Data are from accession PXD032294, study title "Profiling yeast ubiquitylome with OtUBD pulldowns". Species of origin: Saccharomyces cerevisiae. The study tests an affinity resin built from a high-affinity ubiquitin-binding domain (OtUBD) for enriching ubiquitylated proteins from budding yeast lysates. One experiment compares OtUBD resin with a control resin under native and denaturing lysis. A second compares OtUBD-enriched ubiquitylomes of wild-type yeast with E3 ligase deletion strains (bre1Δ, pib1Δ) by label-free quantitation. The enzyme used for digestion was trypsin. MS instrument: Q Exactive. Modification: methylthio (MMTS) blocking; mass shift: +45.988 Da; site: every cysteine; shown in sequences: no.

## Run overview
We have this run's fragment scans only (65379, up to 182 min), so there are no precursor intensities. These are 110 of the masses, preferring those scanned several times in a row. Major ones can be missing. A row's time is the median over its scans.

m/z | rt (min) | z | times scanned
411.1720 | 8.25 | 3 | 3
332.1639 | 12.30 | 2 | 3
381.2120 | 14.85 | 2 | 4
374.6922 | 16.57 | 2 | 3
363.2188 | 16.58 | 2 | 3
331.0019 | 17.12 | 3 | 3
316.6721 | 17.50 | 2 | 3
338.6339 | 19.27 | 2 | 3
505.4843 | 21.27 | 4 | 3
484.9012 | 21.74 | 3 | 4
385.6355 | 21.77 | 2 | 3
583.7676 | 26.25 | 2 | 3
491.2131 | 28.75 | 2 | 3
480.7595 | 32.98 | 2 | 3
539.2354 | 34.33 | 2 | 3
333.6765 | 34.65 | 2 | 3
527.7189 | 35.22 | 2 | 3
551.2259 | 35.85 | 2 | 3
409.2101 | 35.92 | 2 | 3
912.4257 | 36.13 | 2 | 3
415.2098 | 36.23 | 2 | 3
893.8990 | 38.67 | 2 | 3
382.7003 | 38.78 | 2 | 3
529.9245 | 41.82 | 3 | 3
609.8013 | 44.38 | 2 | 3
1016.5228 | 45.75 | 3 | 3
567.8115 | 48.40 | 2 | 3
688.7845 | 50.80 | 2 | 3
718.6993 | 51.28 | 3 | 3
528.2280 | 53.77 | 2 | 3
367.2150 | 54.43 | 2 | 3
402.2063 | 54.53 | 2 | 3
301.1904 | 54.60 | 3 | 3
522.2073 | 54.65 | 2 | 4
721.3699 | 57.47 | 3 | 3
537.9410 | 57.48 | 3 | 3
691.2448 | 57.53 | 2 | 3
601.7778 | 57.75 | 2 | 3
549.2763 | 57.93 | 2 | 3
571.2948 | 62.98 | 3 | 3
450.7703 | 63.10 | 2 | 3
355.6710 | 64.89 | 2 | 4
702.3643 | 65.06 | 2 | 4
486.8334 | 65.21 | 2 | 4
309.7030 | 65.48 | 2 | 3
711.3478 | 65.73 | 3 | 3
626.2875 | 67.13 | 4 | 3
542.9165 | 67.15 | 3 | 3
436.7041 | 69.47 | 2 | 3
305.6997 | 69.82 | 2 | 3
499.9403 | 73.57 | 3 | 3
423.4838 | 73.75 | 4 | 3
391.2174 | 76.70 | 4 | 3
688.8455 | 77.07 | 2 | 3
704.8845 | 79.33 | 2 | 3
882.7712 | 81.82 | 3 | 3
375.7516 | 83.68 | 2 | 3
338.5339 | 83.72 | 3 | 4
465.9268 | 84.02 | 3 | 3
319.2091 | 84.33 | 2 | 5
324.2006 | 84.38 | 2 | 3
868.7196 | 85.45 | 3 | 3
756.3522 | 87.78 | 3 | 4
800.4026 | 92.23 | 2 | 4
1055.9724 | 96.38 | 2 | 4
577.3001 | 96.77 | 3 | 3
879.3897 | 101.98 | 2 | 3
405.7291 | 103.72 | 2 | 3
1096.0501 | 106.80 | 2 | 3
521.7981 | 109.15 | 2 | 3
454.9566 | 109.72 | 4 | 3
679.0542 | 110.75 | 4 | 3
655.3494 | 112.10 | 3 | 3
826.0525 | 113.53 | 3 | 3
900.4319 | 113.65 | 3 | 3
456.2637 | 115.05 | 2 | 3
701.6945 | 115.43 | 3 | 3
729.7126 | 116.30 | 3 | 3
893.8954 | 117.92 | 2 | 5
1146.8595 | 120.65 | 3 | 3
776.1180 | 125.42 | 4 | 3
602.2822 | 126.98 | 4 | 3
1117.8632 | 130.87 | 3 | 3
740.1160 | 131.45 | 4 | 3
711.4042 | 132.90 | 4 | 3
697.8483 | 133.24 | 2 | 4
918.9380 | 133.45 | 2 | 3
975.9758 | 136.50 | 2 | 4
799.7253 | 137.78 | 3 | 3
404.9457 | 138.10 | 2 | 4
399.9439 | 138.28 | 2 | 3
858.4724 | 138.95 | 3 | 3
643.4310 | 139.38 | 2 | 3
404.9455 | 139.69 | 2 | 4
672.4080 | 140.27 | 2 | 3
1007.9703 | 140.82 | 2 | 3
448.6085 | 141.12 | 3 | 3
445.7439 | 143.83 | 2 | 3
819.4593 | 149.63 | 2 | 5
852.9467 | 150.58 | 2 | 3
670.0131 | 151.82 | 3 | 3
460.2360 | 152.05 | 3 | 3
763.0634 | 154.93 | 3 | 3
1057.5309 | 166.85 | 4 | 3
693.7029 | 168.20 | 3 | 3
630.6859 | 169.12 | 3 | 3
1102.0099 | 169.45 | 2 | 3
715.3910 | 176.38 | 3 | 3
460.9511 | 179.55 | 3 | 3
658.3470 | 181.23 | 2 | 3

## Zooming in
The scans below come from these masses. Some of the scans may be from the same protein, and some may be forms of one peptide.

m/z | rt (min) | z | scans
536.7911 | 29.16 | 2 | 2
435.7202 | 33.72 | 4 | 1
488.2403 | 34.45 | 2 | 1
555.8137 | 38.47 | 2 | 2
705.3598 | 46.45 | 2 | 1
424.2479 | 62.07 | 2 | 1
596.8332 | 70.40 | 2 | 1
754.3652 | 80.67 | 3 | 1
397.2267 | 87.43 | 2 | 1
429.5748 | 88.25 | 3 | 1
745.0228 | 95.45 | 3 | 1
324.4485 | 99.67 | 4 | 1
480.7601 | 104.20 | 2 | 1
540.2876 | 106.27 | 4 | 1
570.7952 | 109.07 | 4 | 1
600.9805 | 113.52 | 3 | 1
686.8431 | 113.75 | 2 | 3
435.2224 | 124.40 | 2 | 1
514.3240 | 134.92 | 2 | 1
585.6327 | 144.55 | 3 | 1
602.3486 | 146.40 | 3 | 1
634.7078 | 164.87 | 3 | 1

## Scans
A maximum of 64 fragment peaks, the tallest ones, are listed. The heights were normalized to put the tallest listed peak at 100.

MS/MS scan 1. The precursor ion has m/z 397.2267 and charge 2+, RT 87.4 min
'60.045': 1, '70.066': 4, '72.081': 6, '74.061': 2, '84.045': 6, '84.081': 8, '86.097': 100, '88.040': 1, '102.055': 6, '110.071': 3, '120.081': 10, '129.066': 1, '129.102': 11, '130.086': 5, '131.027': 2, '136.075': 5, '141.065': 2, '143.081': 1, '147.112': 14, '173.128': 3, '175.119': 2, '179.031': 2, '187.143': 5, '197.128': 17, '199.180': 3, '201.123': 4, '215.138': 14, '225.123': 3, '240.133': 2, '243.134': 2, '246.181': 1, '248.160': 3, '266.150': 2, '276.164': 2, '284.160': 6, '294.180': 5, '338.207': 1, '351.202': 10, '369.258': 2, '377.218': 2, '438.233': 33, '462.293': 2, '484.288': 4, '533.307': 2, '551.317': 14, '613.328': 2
Peak annotations: 60.045 (imm S) | 84.045 (imm E-H2O) | 84.081 (imm K-NH3) | 86.097 (imm L/I) | 102.055 (a1) | 120.081 (imm F) | 129.102 (y1-H2O) | 130.086 (y1-NH3) | 147.112 (y1) | 173.128 (int. LS-CO) | 201.123 (int. LS) | 215.138 (a2) | 225.123 (b2-H2O) | 243.134 (b2) | 276.164 (y5++) | 294.180 (y2) | 338.207 (b3-H2O) | 351.202 (y3) | 438.233 (y4) | 533.307 (y5-H2O) | 551.317 (y5)
Peptide call: ELLSGFK
Posterior probability: 99%

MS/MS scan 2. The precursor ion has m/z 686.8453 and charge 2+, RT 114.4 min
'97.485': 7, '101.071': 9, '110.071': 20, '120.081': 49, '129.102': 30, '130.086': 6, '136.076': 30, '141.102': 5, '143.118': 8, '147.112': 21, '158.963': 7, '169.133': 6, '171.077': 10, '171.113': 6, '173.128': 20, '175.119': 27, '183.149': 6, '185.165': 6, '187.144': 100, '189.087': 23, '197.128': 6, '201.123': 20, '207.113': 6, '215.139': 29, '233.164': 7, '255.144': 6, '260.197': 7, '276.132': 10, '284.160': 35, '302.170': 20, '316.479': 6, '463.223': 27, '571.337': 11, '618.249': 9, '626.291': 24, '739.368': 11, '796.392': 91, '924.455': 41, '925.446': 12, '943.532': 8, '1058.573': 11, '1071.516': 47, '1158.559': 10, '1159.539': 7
Peak annotations: 101.071 (imm Q) | 120.081 (imm F) | 136.076 (imm Y) | 143.118 (int. GL-CO) | 171.077 (b2-H2O) | 171.113 (int. GL) | 173.128 (int. SI-CO) | 175.119 (y1) | 189.087 (b2) | 201.123 (int. SI) | 276.132 (int. FQ) | 284.160 (b3-H2O) | 302.170 (b3) | 463.223 (y4) | 626.291 (y5) | 739.368 (y6) | 796.392 (y7) | 924.455 (y8) | 1071.516 (y9)
Peptide call: TSIFQGLYSSNR
Posterior probability: 99%

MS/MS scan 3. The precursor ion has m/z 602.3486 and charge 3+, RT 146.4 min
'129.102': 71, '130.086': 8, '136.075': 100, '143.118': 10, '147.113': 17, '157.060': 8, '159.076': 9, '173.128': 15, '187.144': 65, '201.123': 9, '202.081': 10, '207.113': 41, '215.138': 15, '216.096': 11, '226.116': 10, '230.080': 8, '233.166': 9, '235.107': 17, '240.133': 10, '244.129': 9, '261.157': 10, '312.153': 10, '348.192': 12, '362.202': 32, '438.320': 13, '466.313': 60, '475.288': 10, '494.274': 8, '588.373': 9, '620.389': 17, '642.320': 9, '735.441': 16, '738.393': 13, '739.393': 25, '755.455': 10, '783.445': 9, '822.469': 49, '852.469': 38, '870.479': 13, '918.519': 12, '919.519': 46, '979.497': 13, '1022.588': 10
Peak annotations: 129.102 (y1-H2O) | 130.086 (y1-NH3) | 136.075 (imm Y) | 147.113 (y1) | 173.128 (int. SI-CO) | 187.144 (int. IT-CO) | 201.123 (int. SI) | 207.113 (int. SF-CO) | 215.138 (int. IT) | 216.096 (int. TN) | 235.107 (int. SF) | 244.129 (y2-NH3) | 261.157 (y2) | 348.192 (int. ISF) | 362.202 (y3) | 438.320 (a4) | 466.313 (b4) | 475.288 (y4) | 588.373 (y5) | 620.389 (b6) | 735.441 (y6) | 755.455 (a7) | 783.445 (b7) | 822.469 (y7) | 852.469 (b8-H2O) | 870.479 (b8) | 918.519 (y8-NH3) | 1022.588 (y9)
Peptide call: RVPIPGYSISFLITNK
Posterior probability: 99%

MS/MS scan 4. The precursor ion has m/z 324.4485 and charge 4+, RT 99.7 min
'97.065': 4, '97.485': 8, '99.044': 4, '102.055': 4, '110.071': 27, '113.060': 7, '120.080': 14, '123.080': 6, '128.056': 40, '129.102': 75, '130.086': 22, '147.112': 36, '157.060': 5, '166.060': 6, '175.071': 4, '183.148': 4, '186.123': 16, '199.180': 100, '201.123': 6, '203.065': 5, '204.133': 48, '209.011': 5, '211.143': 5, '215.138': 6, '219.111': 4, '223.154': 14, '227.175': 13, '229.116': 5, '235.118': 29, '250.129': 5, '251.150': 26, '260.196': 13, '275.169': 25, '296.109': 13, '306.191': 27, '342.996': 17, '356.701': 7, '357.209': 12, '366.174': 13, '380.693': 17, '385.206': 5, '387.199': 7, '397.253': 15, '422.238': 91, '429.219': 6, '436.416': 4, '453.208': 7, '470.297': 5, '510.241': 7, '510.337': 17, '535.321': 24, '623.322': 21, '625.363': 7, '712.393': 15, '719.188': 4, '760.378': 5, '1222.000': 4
Peak annotations: 102.055 (imm E) | 110.071 (imm H) | 129.102 (y1-H2O) | 130.086 (y1-NH3) | 147.112 (y1) | 260.196 (y2) | 356.701 (y6++) | 397.253 (y3) | 470.297 (b4) | 510.337 (y4) | 625.363 (y5) | 712.393 (y6)
Peptide call: LKVELSDLHIK
Posterior probability: 99%

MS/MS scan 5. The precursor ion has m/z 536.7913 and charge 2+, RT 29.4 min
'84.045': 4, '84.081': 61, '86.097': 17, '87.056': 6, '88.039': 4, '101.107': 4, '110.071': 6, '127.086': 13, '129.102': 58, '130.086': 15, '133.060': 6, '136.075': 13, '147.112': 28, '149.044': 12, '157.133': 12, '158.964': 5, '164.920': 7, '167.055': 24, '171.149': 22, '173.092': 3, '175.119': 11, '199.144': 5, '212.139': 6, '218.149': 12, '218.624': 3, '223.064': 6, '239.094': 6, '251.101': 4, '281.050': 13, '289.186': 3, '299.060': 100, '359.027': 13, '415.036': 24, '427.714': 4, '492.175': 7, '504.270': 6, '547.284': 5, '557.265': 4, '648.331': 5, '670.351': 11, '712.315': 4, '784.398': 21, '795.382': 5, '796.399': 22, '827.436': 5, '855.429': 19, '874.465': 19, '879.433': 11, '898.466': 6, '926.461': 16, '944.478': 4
Peak annotations: 84.045 (imm E-H2O) | 84.081 (imm K-NH3) | 86.097 (imm L/I) | 87.056 (imm N) | 101.107 (imm K) | 129.102 (y1-H2O) | 130.086 (y1-NH3) | 147.112 (y1) | 218.149 (y2) | 289.186 (y3) | 557.265 (b5) | 670.351 (b6) | 784.398 (b7) | 827.436 (a8) | 855.429 (b8) | 898.466 (a9) | 926.461 (b9)
Peptide call: AREEALNAAK
Posterior probability: 99%

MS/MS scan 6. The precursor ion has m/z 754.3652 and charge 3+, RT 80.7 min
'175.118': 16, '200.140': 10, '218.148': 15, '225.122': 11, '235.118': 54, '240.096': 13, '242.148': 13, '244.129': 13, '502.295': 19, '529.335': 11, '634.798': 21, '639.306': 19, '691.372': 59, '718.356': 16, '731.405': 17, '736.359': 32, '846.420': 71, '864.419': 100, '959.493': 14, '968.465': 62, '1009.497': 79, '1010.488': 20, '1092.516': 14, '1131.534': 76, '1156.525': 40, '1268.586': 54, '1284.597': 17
Peak annotations: 200.140 (y2-H2O) | 218.148 (y2) | 235.118 (b2) | 242.148 (int. QL) | 502.295 (y5) | 718.356 (b7-H2O) | 731.405 (y7) | 736.359 (b7) | 846.420 (y8) | 864.419 (b8) | 959.493 (b9-H2O) | 1009.497 (y9) | 1156.525 (y10) | 1284.597 (y11)
Peptide call: HPTVATEQLQM[+15.9949]YDTQGNLAK
Posterior probability: 99%

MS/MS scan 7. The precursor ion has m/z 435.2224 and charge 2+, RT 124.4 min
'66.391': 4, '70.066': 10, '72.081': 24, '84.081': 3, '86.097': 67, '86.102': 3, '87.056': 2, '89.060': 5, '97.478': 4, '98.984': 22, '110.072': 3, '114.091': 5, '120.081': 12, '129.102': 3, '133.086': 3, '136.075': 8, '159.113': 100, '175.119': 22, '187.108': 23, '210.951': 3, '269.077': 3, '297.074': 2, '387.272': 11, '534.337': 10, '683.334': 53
Peak annotations: 72.081 (imm V) | 86.097 (imm L/I) | 120.081 (imm F) | 159.113 (a2) | 175.119 (y1) | 187.108 (b2) | 269.077 (int. CF-CO) | 297.074 (int. CF) | 387.272 (y3) | 534.337 (y4) | 683.334 (y5)
Peptide call: SVCFLVR
Posterior probability: 98%

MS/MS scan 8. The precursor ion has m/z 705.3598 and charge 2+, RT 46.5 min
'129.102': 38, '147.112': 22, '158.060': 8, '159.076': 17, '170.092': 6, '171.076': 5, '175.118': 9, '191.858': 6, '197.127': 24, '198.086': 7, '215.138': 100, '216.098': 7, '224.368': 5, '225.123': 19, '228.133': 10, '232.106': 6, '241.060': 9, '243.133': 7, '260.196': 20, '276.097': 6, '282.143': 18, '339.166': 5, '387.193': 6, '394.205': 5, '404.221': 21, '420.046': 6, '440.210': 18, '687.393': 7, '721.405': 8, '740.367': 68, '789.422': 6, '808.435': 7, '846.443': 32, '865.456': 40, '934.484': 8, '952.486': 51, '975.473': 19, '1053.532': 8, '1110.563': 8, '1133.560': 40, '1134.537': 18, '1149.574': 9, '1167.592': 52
Peak annotations: 129.102 (y1-H2O) | 147.112 (y1) | 159.076 (int. GT) | 198.086 (int. GGT-H2O) | 215.138 (a2) | 216.098 (int. GGT) | 225.123 (b2-H2O) | 228.133 (int. IGG) | 243.133 (b2) | 260.196 (y2) | 282.143 (b3-H2O) | 339.166 (b4-H2O) | 440.210 (b5-H2O) | 721.405 (y7) | 808.435 (y8) | 865.456 (y9) | 934.484 (y10-H2O) | 952.486 (y10) | 1053.532 (y11) | 1110.563 (y12) | 1149.574 (y13-H2O) | 1167.592 (y13)
Peptide call: EIGGTSGSTTTGTIK
Posterior probability: 99%

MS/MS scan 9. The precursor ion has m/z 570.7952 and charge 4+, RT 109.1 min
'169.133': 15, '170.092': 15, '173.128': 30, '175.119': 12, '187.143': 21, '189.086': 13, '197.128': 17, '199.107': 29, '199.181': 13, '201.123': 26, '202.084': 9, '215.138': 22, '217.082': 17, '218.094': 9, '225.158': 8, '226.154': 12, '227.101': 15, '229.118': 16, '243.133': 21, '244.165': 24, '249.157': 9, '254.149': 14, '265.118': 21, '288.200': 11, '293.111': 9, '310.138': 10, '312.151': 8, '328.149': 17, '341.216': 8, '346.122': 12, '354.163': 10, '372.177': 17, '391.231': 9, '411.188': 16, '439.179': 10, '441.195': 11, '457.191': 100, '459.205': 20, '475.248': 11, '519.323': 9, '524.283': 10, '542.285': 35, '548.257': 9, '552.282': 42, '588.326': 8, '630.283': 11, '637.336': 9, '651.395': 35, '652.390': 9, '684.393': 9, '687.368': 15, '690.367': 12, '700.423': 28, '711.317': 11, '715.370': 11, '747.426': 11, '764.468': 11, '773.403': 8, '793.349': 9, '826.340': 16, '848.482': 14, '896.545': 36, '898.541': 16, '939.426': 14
Peak annotations: 226.154 (y2-H2O) | 244.165 (y2) | 265.118 (a2) | 293.111 (b2) | 391.231 (y3) | 519.323 (y4) | 524.283 (y9++) | 630.283 (b5) | 637.336 (y11++) | 747.426 (y6) | 793.349 (b6) | 848.482 (y7)
Peptide call: YETVHYLTPEAQTDIKFPK
Posterior probability: 90%

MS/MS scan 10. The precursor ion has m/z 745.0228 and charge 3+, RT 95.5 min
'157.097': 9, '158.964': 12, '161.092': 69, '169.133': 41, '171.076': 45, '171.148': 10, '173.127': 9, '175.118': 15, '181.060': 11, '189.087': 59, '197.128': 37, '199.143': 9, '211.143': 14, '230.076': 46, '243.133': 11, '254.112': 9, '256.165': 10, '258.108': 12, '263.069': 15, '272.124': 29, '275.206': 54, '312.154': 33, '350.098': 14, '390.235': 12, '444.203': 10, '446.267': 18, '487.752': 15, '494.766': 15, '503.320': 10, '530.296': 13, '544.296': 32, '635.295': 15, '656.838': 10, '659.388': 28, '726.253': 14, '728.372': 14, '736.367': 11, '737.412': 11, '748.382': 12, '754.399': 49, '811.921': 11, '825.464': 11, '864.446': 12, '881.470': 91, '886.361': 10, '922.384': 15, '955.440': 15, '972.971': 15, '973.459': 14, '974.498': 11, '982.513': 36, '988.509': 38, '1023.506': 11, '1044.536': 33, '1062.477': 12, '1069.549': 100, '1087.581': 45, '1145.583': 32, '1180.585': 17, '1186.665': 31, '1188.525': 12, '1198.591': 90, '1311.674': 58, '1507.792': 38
Peak annotations: 161.092 (a2) | 169.133 (int. PV-CO) | 171.076 (b2-H2O) | 189.087 (b2) | 197.128 (int. PV) | 243.133 (int. IE) | 263.069 (int. M[+15.9949]D) | 272.124 (b3-H2O) | 275.206 (y2) | 312.154 (int. DPV) | 350.098 (int. SM[+15.9949]D) | 390.235 (y3) | 503.320 (y4) | 726.253 (b7) | 737.412 (y6) | 754.399 (y14++) | 811.921 (y15++) | 864.446 (y8-NH3) | 881.470 (y8) | 922.384 (b9) | 982.513 (y9) | 1069.549 (y10) | 1180.585 (y11-H2O) | 1198.591 (y11) | 1311.674 (y12) | 1507.792 (y14)
Peptide call: TSTSSM[+15.9949]DPVIESTGSSFLDKK
Posterior probability: 99%

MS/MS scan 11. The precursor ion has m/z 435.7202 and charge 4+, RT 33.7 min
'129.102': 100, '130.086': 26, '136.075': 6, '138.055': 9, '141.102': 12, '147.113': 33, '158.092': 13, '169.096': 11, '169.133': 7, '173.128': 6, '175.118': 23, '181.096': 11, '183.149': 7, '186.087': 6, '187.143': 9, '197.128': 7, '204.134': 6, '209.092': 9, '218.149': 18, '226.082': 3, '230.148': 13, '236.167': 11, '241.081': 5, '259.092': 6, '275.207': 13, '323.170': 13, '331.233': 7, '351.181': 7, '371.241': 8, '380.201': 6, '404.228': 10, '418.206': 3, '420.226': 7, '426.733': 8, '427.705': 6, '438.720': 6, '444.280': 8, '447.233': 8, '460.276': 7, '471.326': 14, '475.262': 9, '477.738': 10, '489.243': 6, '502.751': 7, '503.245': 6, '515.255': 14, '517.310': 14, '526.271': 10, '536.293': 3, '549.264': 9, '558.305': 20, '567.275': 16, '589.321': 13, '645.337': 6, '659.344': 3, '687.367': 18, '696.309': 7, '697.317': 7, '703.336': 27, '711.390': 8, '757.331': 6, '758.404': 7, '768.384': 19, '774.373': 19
Peak annotations: 129.102 (y1-H2O) | 130.086 (y1-NH3) | 147.113 (y1) | 218.149 (y2) | 331.233 (y3) | 438.720 (b7-NH3++) | 447.233 (b7++) | 460.276 (y4) | 502.751 (b8-H2O++) | 503.245 (b8-NH3++) | 536.293 (b4) | 589.321 (y5) | 696.309 (b11-H2O++)
Peptide call: HRLEKDNEEEEIAK
Posterior probability: 99%

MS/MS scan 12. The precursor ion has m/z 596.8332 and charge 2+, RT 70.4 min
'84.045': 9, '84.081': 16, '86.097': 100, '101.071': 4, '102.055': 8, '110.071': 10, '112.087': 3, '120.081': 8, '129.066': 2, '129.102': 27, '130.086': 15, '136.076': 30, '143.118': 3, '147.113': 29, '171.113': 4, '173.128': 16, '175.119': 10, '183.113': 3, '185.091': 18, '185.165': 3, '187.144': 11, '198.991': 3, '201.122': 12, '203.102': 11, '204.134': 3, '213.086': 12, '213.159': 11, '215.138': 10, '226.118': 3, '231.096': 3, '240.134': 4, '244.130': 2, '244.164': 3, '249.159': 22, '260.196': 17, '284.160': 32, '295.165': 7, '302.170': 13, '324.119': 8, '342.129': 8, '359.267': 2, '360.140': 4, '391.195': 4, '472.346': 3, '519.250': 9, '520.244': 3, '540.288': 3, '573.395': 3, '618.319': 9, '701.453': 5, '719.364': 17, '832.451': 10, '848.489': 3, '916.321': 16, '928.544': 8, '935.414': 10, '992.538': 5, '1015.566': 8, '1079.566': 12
Peak annotations: 84.045 (imm Q-NH3) | 84.081 (imm K-NH3) | 86.097 (imm L/I) | 101.071 (imm Q) | 129.102 (y1-H2O) | 130.086 (y1-NH3) | 147.113 (y1) | 173.128 (a2) | 183.113 (b2-H2O) | 201.122 (b2) | 240.134 (b3-H2O) | 260.196 (y2) | 359.267 (y3) | 472.346 (y4) | 540.288 (y10++) | 573.395 (y5) | 701.453 (y6) | 848.489 (y7) | 928.544 (y9-CH4SO) | 992.538 (y9) | 1079.566 (y10)
Peptide call: ISGSM[+15.9949]QTLVLK
Posterior probability: 99%

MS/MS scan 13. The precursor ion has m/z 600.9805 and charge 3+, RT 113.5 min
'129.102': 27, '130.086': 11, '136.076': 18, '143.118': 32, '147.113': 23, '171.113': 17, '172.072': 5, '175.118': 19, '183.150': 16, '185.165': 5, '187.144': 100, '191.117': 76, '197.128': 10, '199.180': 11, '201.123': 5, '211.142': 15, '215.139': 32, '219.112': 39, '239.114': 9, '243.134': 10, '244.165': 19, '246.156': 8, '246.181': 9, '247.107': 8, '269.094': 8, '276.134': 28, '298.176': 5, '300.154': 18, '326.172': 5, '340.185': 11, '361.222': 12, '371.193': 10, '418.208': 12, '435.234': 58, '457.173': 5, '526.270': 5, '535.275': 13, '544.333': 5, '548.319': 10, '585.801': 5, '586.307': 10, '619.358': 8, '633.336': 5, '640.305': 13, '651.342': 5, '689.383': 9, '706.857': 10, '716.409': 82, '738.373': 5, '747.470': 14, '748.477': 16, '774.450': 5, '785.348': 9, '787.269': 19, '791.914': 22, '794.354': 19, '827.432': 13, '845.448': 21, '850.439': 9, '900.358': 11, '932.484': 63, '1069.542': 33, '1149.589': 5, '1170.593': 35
Peak annotations: 136.076 (imm Y) | 143.118 (int. GI-CO) | 171.113 (int. GI) | 175.118 (y1) | 183.150 (int. IP-CO) | 187.144 (int. IT-CO) | 191.117 (a2) | 197.128 (int. IT-H2O) | 211.142 (int. IP) | 215.139 (int. IT) | 219.112 (b2) | 239.114 (int. TH) | 243.134 (int. IE) | 276.134 (b3) | 300.154 (int. GIE) | 371.193 (int. AGIE) | 418.208 (y3-NH3) | 435.234 (y3) | 526.270 (y9-H2O++) | 535.275 (y9++) | 548.319 (y4) | 585.801 (y10++) | 619.358 (y5) | 633.336 (y11-H2O++) | 706.857 (y12++) | 716.409 (y6) | 791.914 (y14++) | 827.432 (y15++) | 845.448 (y7) | 932.484 (y8) | 1069.542 (y9) | 1170.593 (y10)
Peptide call: FAGIEITHSEPAIPYR
Posterior probability: 99%

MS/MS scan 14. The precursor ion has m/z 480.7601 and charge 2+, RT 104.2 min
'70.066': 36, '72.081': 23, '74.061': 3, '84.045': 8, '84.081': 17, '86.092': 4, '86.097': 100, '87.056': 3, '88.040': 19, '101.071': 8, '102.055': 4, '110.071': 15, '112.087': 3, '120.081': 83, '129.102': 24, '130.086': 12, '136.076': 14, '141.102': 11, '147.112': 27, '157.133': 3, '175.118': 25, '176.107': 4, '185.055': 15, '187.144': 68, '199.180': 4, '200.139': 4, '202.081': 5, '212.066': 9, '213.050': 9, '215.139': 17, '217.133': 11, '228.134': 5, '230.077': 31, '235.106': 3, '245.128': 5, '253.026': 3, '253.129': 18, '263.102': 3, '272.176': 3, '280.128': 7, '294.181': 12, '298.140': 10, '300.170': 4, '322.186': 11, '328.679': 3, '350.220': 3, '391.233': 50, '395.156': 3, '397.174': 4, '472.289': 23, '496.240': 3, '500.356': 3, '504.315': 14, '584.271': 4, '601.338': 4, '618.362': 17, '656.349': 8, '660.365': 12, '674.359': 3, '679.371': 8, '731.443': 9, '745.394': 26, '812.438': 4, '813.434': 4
Peak annotations: 70.066 (imm P) | 84.081 (imm K-NH3) | 86.097 (imm L/I) | 87.056 (imm N) | 88.040 (a1) | 120.081 (imm F) | 129.102 (y1-H2O) | 130.086 (y1-NH3) | 147.112 (y1) | 200.139 (int. NI-CO) | 202.081 (a2) | 212.066 (b2-H2O) | 213.050 (b2-NH3) | 217.133 (int. PF-CO) | 228.134 (int. NI) | 230.077 (b2) | 245.128 (int. PF) | 294.181 (y2) | 391.233 (y3) | 504.315 (y4) | 601.338 (y5-NH3) | 618.362 (y5) | 731.443 (y6)
Peptide call: DNINLPFK
Posterior probability: 99%

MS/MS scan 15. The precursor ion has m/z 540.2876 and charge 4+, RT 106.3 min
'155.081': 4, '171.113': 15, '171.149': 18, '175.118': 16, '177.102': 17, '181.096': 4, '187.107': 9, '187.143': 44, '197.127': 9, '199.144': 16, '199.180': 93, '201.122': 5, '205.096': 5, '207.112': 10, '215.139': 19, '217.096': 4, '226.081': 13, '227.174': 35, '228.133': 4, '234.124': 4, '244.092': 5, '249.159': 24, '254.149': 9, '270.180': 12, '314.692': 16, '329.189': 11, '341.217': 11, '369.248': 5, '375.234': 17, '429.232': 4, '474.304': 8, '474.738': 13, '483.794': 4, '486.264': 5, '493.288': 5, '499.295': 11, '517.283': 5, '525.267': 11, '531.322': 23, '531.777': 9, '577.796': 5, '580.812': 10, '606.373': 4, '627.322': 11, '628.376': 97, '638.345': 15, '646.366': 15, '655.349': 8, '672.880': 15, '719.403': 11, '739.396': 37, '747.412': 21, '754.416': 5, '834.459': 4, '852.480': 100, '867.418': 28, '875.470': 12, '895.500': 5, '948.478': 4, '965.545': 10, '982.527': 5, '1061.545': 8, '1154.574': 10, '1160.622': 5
Peak annotations: none
Peptide call: unidentified

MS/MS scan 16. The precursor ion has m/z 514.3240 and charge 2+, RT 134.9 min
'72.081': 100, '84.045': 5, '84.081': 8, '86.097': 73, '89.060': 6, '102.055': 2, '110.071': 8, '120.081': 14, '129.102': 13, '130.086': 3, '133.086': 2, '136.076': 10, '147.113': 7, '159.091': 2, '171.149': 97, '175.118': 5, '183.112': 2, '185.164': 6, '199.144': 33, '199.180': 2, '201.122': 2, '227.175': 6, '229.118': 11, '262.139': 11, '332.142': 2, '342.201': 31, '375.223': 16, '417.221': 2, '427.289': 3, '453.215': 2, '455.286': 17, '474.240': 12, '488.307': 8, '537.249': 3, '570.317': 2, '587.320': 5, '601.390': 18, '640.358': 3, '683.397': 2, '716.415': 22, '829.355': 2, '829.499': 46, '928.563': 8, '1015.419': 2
Peak annotations: 72.081 (imm V) | 84.081 (imm K-NH3) | 86.097 (imm L/I) | 129.102 (y1-H2O) | 130.086 (y1-NH3) | 147.113 (y1) | 171.149 (a2) | 199.144 (b2) | 199.180 (int. LL-CO) | 201.122 (int. ID-CO) | 227.175 (int. LL) | 229.118 (int. ID) | 262.139 (y2) | 342.201 (int. IDL) | 375.223 (y3) | 455.286 (int. IDLL) | 488.307 (y4) | 601.390 (y5) | 716.415 (y6) | 829.499 (y7) | 928.563 (y8)
Peptide call: VVIDLLLDK
Posterior probability: 99%

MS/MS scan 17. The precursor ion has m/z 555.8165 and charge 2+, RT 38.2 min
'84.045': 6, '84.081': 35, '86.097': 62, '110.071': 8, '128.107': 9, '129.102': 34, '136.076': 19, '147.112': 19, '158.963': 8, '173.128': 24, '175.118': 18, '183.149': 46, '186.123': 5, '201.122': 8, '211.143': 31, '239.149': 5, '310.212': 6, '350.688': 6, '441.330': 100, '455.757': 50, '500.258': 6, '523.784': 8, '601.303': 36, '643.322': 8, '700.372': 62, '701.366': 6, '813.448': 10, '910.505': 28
Peak annotations: 86.097 (imm L/I) | 110.071 (imm H) | 173.128 (a2) | 175.118 (y1) | 183.149 (int. PI-CO) | 201.122 (b2) | 211.143 (int. PI) | 310.212 (int. PIV) | 350.688 (y6++) | 455.757 (y8++) | 500.258 (y4) | 601.303 (y5) | 700.372 (y6) | 813.448 (y7) | 910.505 (y8)
Peptide call: VTPIVTHSTR
Posterior probability: 99%

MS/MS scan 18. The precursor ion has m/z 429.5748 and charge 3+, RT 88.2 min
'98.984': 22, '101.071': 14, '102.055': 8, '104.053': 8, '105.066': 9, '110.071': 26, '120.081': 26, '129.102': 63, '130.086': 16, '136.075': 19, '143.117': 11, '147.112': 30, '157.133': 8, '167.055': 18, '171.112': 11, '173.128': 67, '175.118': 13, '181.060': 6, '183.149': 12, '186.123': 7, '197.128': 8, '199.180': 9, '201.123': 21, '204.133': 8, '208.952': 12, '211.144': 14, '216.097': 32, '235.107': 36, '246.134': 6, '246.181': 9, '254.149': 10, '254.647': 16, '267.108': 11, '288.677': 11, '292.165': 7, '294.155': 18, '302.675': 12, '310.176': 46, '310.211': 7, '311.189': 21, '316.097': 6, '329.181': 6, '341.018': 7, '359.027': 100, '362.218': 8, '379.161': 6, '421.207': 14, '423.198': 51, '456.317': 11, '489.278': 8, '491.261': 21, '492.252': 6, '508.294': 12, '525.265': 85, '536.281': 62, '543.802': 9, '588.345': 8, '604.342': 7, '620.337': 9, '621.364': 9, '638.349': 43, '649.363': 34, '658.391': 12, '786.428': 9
Peak annotations: 101.071 (imm Q) | 102.055 (imm E) | 110.071 (imm H) | 129.102 (a2) | 130.086 (y1-NH3) | 136.075 (imm Y) | 147.112 (y1) | 173.128 (int. LS-CO) | 201.123 (int. LS) | 216.097 (int. SQ) | 267.108 (int. HE) | 292.165 (y2-H2O) | 294.155 (b3) | 310.176 (y2) | 329.181 (int. LSQ) | 379.161 (int. SQY) | 421.207 (y3-NH3) | 423.198 (b4) | 489.278 (b9++) | 525.265 (y4) | 536.281 (b5) | 620.337 (y5-H2O) | 638.349 (y5) | 649.363 (b6)
Peptide call: GVHELLLSQYK
Posterior probability: 99%

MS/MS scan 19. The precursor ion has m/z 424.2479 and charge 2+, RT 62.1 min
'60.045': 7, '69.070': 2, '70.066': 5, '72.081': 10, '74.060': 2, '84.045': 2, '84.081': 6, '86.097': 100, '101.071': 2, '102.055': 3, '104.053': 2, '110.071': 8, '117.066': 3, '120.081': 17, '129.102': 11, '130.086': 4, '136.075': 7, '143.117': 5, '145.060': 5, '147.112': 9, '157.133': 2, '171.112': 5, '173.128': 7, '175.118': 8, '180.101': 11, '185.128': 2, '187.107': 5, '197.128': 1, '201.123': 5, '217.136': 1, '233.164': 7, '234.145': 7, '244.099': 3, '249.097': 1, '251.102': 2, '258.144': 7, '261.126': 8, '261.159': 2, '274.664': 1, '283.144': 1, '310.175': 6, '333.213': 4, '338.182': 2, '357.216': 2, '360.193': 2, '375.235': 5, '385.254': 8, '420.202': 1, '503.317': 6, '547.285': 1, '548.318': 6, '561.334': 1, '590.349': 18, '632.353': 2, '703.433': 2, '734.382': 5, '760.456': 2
Peak annotations: 60.045 (a1) | 72.081 (imm V) | 84.081 (imm K-NH3) | 86.097 (imm L/I) | 117.066 (a2) | 129.102 (y1-H2O) | 130.086 (y1-NH3) | 143.117 (int. GL-CO) | 145.060 (b2) | 147.112 (y1) | 171.112 (int. GL) | 173.128 (int. LS-CO) | 187.107 (int. VS) | 201.123 (int. LS) | 234.145 (y2) | 258.144 (b3) | 333.213 (y3) | 503.317 (y5) | 590.349 (y6) | 703.433 (y7) | 760.456 (y8)
Peptide call: SGLSGIVSK
Posterior probability: 99%

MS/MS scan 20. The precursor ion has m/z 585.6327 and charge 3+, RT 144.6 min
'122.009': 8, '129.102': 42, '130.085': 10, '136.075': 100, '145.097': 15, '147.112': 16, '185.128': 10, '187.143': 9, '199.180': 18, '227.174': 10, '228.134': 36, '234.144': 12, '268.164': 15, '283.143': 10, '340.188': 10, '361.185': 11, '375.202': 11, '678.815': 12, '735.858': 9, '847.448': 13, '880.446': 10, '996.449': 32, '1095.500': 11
Peak annotations: 129.102 (y1-H2O) | 130.085 (y1-NH3) | 145.097 (a2) | 147.112 (y1) | 234.144 (y2) | 268.164 (b3-H2O) | 361.185 (int. NFV) | 375.202 (int. LNF) | 678.815 (y11++) | 847.448 (y7) | 996.449 (y8)
Peptide call: ATLLNFVCDKEIQSK
Posterior probability: 90%

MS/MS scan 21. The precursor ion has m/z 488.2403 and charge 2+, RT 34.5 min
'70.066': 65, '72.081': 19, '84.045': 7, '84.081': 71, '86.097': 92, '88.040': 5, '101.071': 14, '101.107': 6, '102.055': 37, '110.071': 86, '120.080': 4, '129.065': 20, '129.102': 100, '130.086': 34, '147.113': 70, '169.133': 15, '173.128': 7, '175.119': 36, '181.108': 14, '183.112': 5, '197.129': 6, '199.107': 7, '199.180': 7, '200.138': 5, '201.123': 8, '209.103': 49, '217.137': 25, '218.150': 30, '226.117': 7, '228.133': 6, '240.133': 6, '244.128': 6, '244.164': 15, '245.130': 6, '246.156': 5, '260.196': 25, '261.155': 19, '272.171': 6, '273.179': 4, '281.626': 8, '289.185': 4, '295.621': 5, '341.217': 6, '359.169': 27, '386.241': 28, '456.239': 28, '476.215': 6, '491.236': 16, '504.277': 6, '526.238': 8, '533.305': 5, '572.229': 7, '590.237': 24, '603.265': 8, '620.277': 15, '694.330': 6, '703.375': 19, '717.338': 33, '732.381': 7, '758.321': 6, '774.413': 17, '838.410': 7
Peak annotations: 70.066 (imm P) | 84.081 (imm K-NH3) | 101.107 (imm K) | 110.071 (imm H) | 120.080 (imm F) | 129.102 (y1-H2O) | 130.086 (y1-NH3) | 147.113 (y1) | 181.108 (a2) | 200.138 (y2-H2O) | 201.123 (y2-NH3) | 209.103 (b2) | 218.150 (y2) | 240.133 (int. PAA) | 289.185 (y3) | 295.621 (b5++) | 386.241 (y4) | 456.239 (prec-CH4SO++) | 526.238 (b5-CH4SO) | 533.305 (y5) | 572.229 (b5-H2O) | 590.237 (b5) | 694.330 (b7-CH4SO) | 703.375 (y7-CH4SO) | 758.321 (b7) | 774.413 (y8-CH4SO) | 838.410 (y8)
Peptide call: HAM[+15.9949]SFPAAK
Posterior probability: 99%

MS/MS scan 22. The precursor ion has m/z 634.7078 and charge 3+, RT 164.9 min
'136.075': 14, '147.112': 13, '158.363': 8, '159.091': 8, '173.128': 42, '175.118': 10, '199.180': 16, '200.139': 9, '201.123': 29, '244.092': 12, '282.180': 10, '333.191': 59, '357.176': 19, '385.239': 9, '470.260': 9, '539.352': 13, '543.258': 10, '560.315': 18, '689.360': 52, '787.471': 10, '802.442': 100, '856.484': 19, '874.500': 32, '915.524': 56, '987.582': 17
Peak annotations: 147.112 (y1) | 159.091 (imm W) | 173.128 (a2) | 201.123 (b2) | 244.092 (int. EN) | 333.191 (y2) | 357.176 (int. LEN) | 470.260 (int. ILEN) | 539.352 (b5) | 543.258 (int. ENIW) | 560.315 (y4) | 689.360 (y5) | 787.471 (b7) | 802.442 (y6) | 856.484 (b8-H2O) | 874.500 (b8) | 915.524 (y7) | 987.582 (b9)
Peptide call: SLKPLFTSLILENIWK
Posterior probability: 99%

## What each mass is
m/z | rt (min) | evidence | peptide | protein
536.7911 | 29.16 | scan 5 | AREEALNAAK | RIA1
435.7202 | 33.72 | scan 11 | HRLEKDNEEEEIAK | RAT1
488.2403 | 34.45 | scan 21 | HAM[+15.9949]SFPAAK | RCM1
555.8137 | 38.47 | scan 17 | VTPIVTHSTR | APM4
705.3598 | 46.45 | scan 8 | EIGGTSGSTTTGTIK | OGG1
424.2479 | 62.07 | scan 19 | SGLSGIVSK | RAT1
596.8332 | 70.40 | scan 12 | ISGSM[+15.9949]QTLVLK | RCM1
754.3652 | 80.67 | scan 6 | HPTVATEQLQM[+15.9949]YDTQGNLAK | RAT1
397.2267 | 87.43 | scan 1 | ELLSGFK | RIA1
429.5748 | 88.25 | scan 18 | GVHELLLSQYK | RIA1
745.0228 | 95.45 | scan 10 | TSTSSM[+15.9949]DPVIESTGSSFLDKK | RIA1
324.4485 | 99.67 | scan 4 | LKVELSDLHIK | OGG1
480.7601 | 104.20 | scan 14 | DNINLPFK | APM4
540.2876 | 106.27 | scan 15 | unknown | -
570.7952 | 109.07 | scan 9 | YETVHYLTPEAQTDIKFPK | DRE2
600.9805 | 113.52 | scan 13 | FAGIEITHSEPAIPYR | RIA1
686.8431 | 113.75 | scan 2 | TSIFQGLYSSNR | WHI2
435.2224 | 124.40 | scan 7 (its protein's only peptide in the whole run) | SVCFLVR | SOL4 (rests on one peptide)
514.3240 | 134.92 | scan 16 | VVIDLLLDK | RCM1
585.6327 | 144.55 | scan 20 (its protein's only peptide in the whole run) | ATLLNFVCDKEIQSK | MRL1 (rests on one peptide)
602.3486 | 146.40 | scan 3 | RVPIPGYSISFLITNK | ARC19
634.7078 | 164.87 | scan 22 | SLKPLFTSLILENIWK | RIA1

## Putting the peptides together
- Scans 1, 5, 10, 13, 18 and 22: 6 peptides of Ribosome assembly protein 1 (RIA1, P53893). These scans cover residues 289-304, 441-450, 739-754, 774-784, 813-833 and 851-857 of its 1110 residues.
- Scans 4 and 8: 2 peptides of N-glycosylase/DNA lyase (OGG1, P53397). These scans cover residues 327-341 and 361-371 of its 376 residues.
- Scans 6, 11 and 19: 3 peptides of 5'-3' exoribonuclease 2 (RAT1, Q02792). These scans cover residues 422-441, 518-531 and 807-815 of its 1006 residues.
- Scans 12, 16 and 21: 3 peptides of 25S rRNA (cytosine(2278)-C(5))-methyltransferase (RCM1, P53972). These scans cover residues 23-33, 389-397 and 414-422 of its 490 residues.
- Scans 14 and 17: 2 peptides of AP-2 complex subunit mu (APM4, Q99186). These scans cover residues 335-352 of its 491 residues.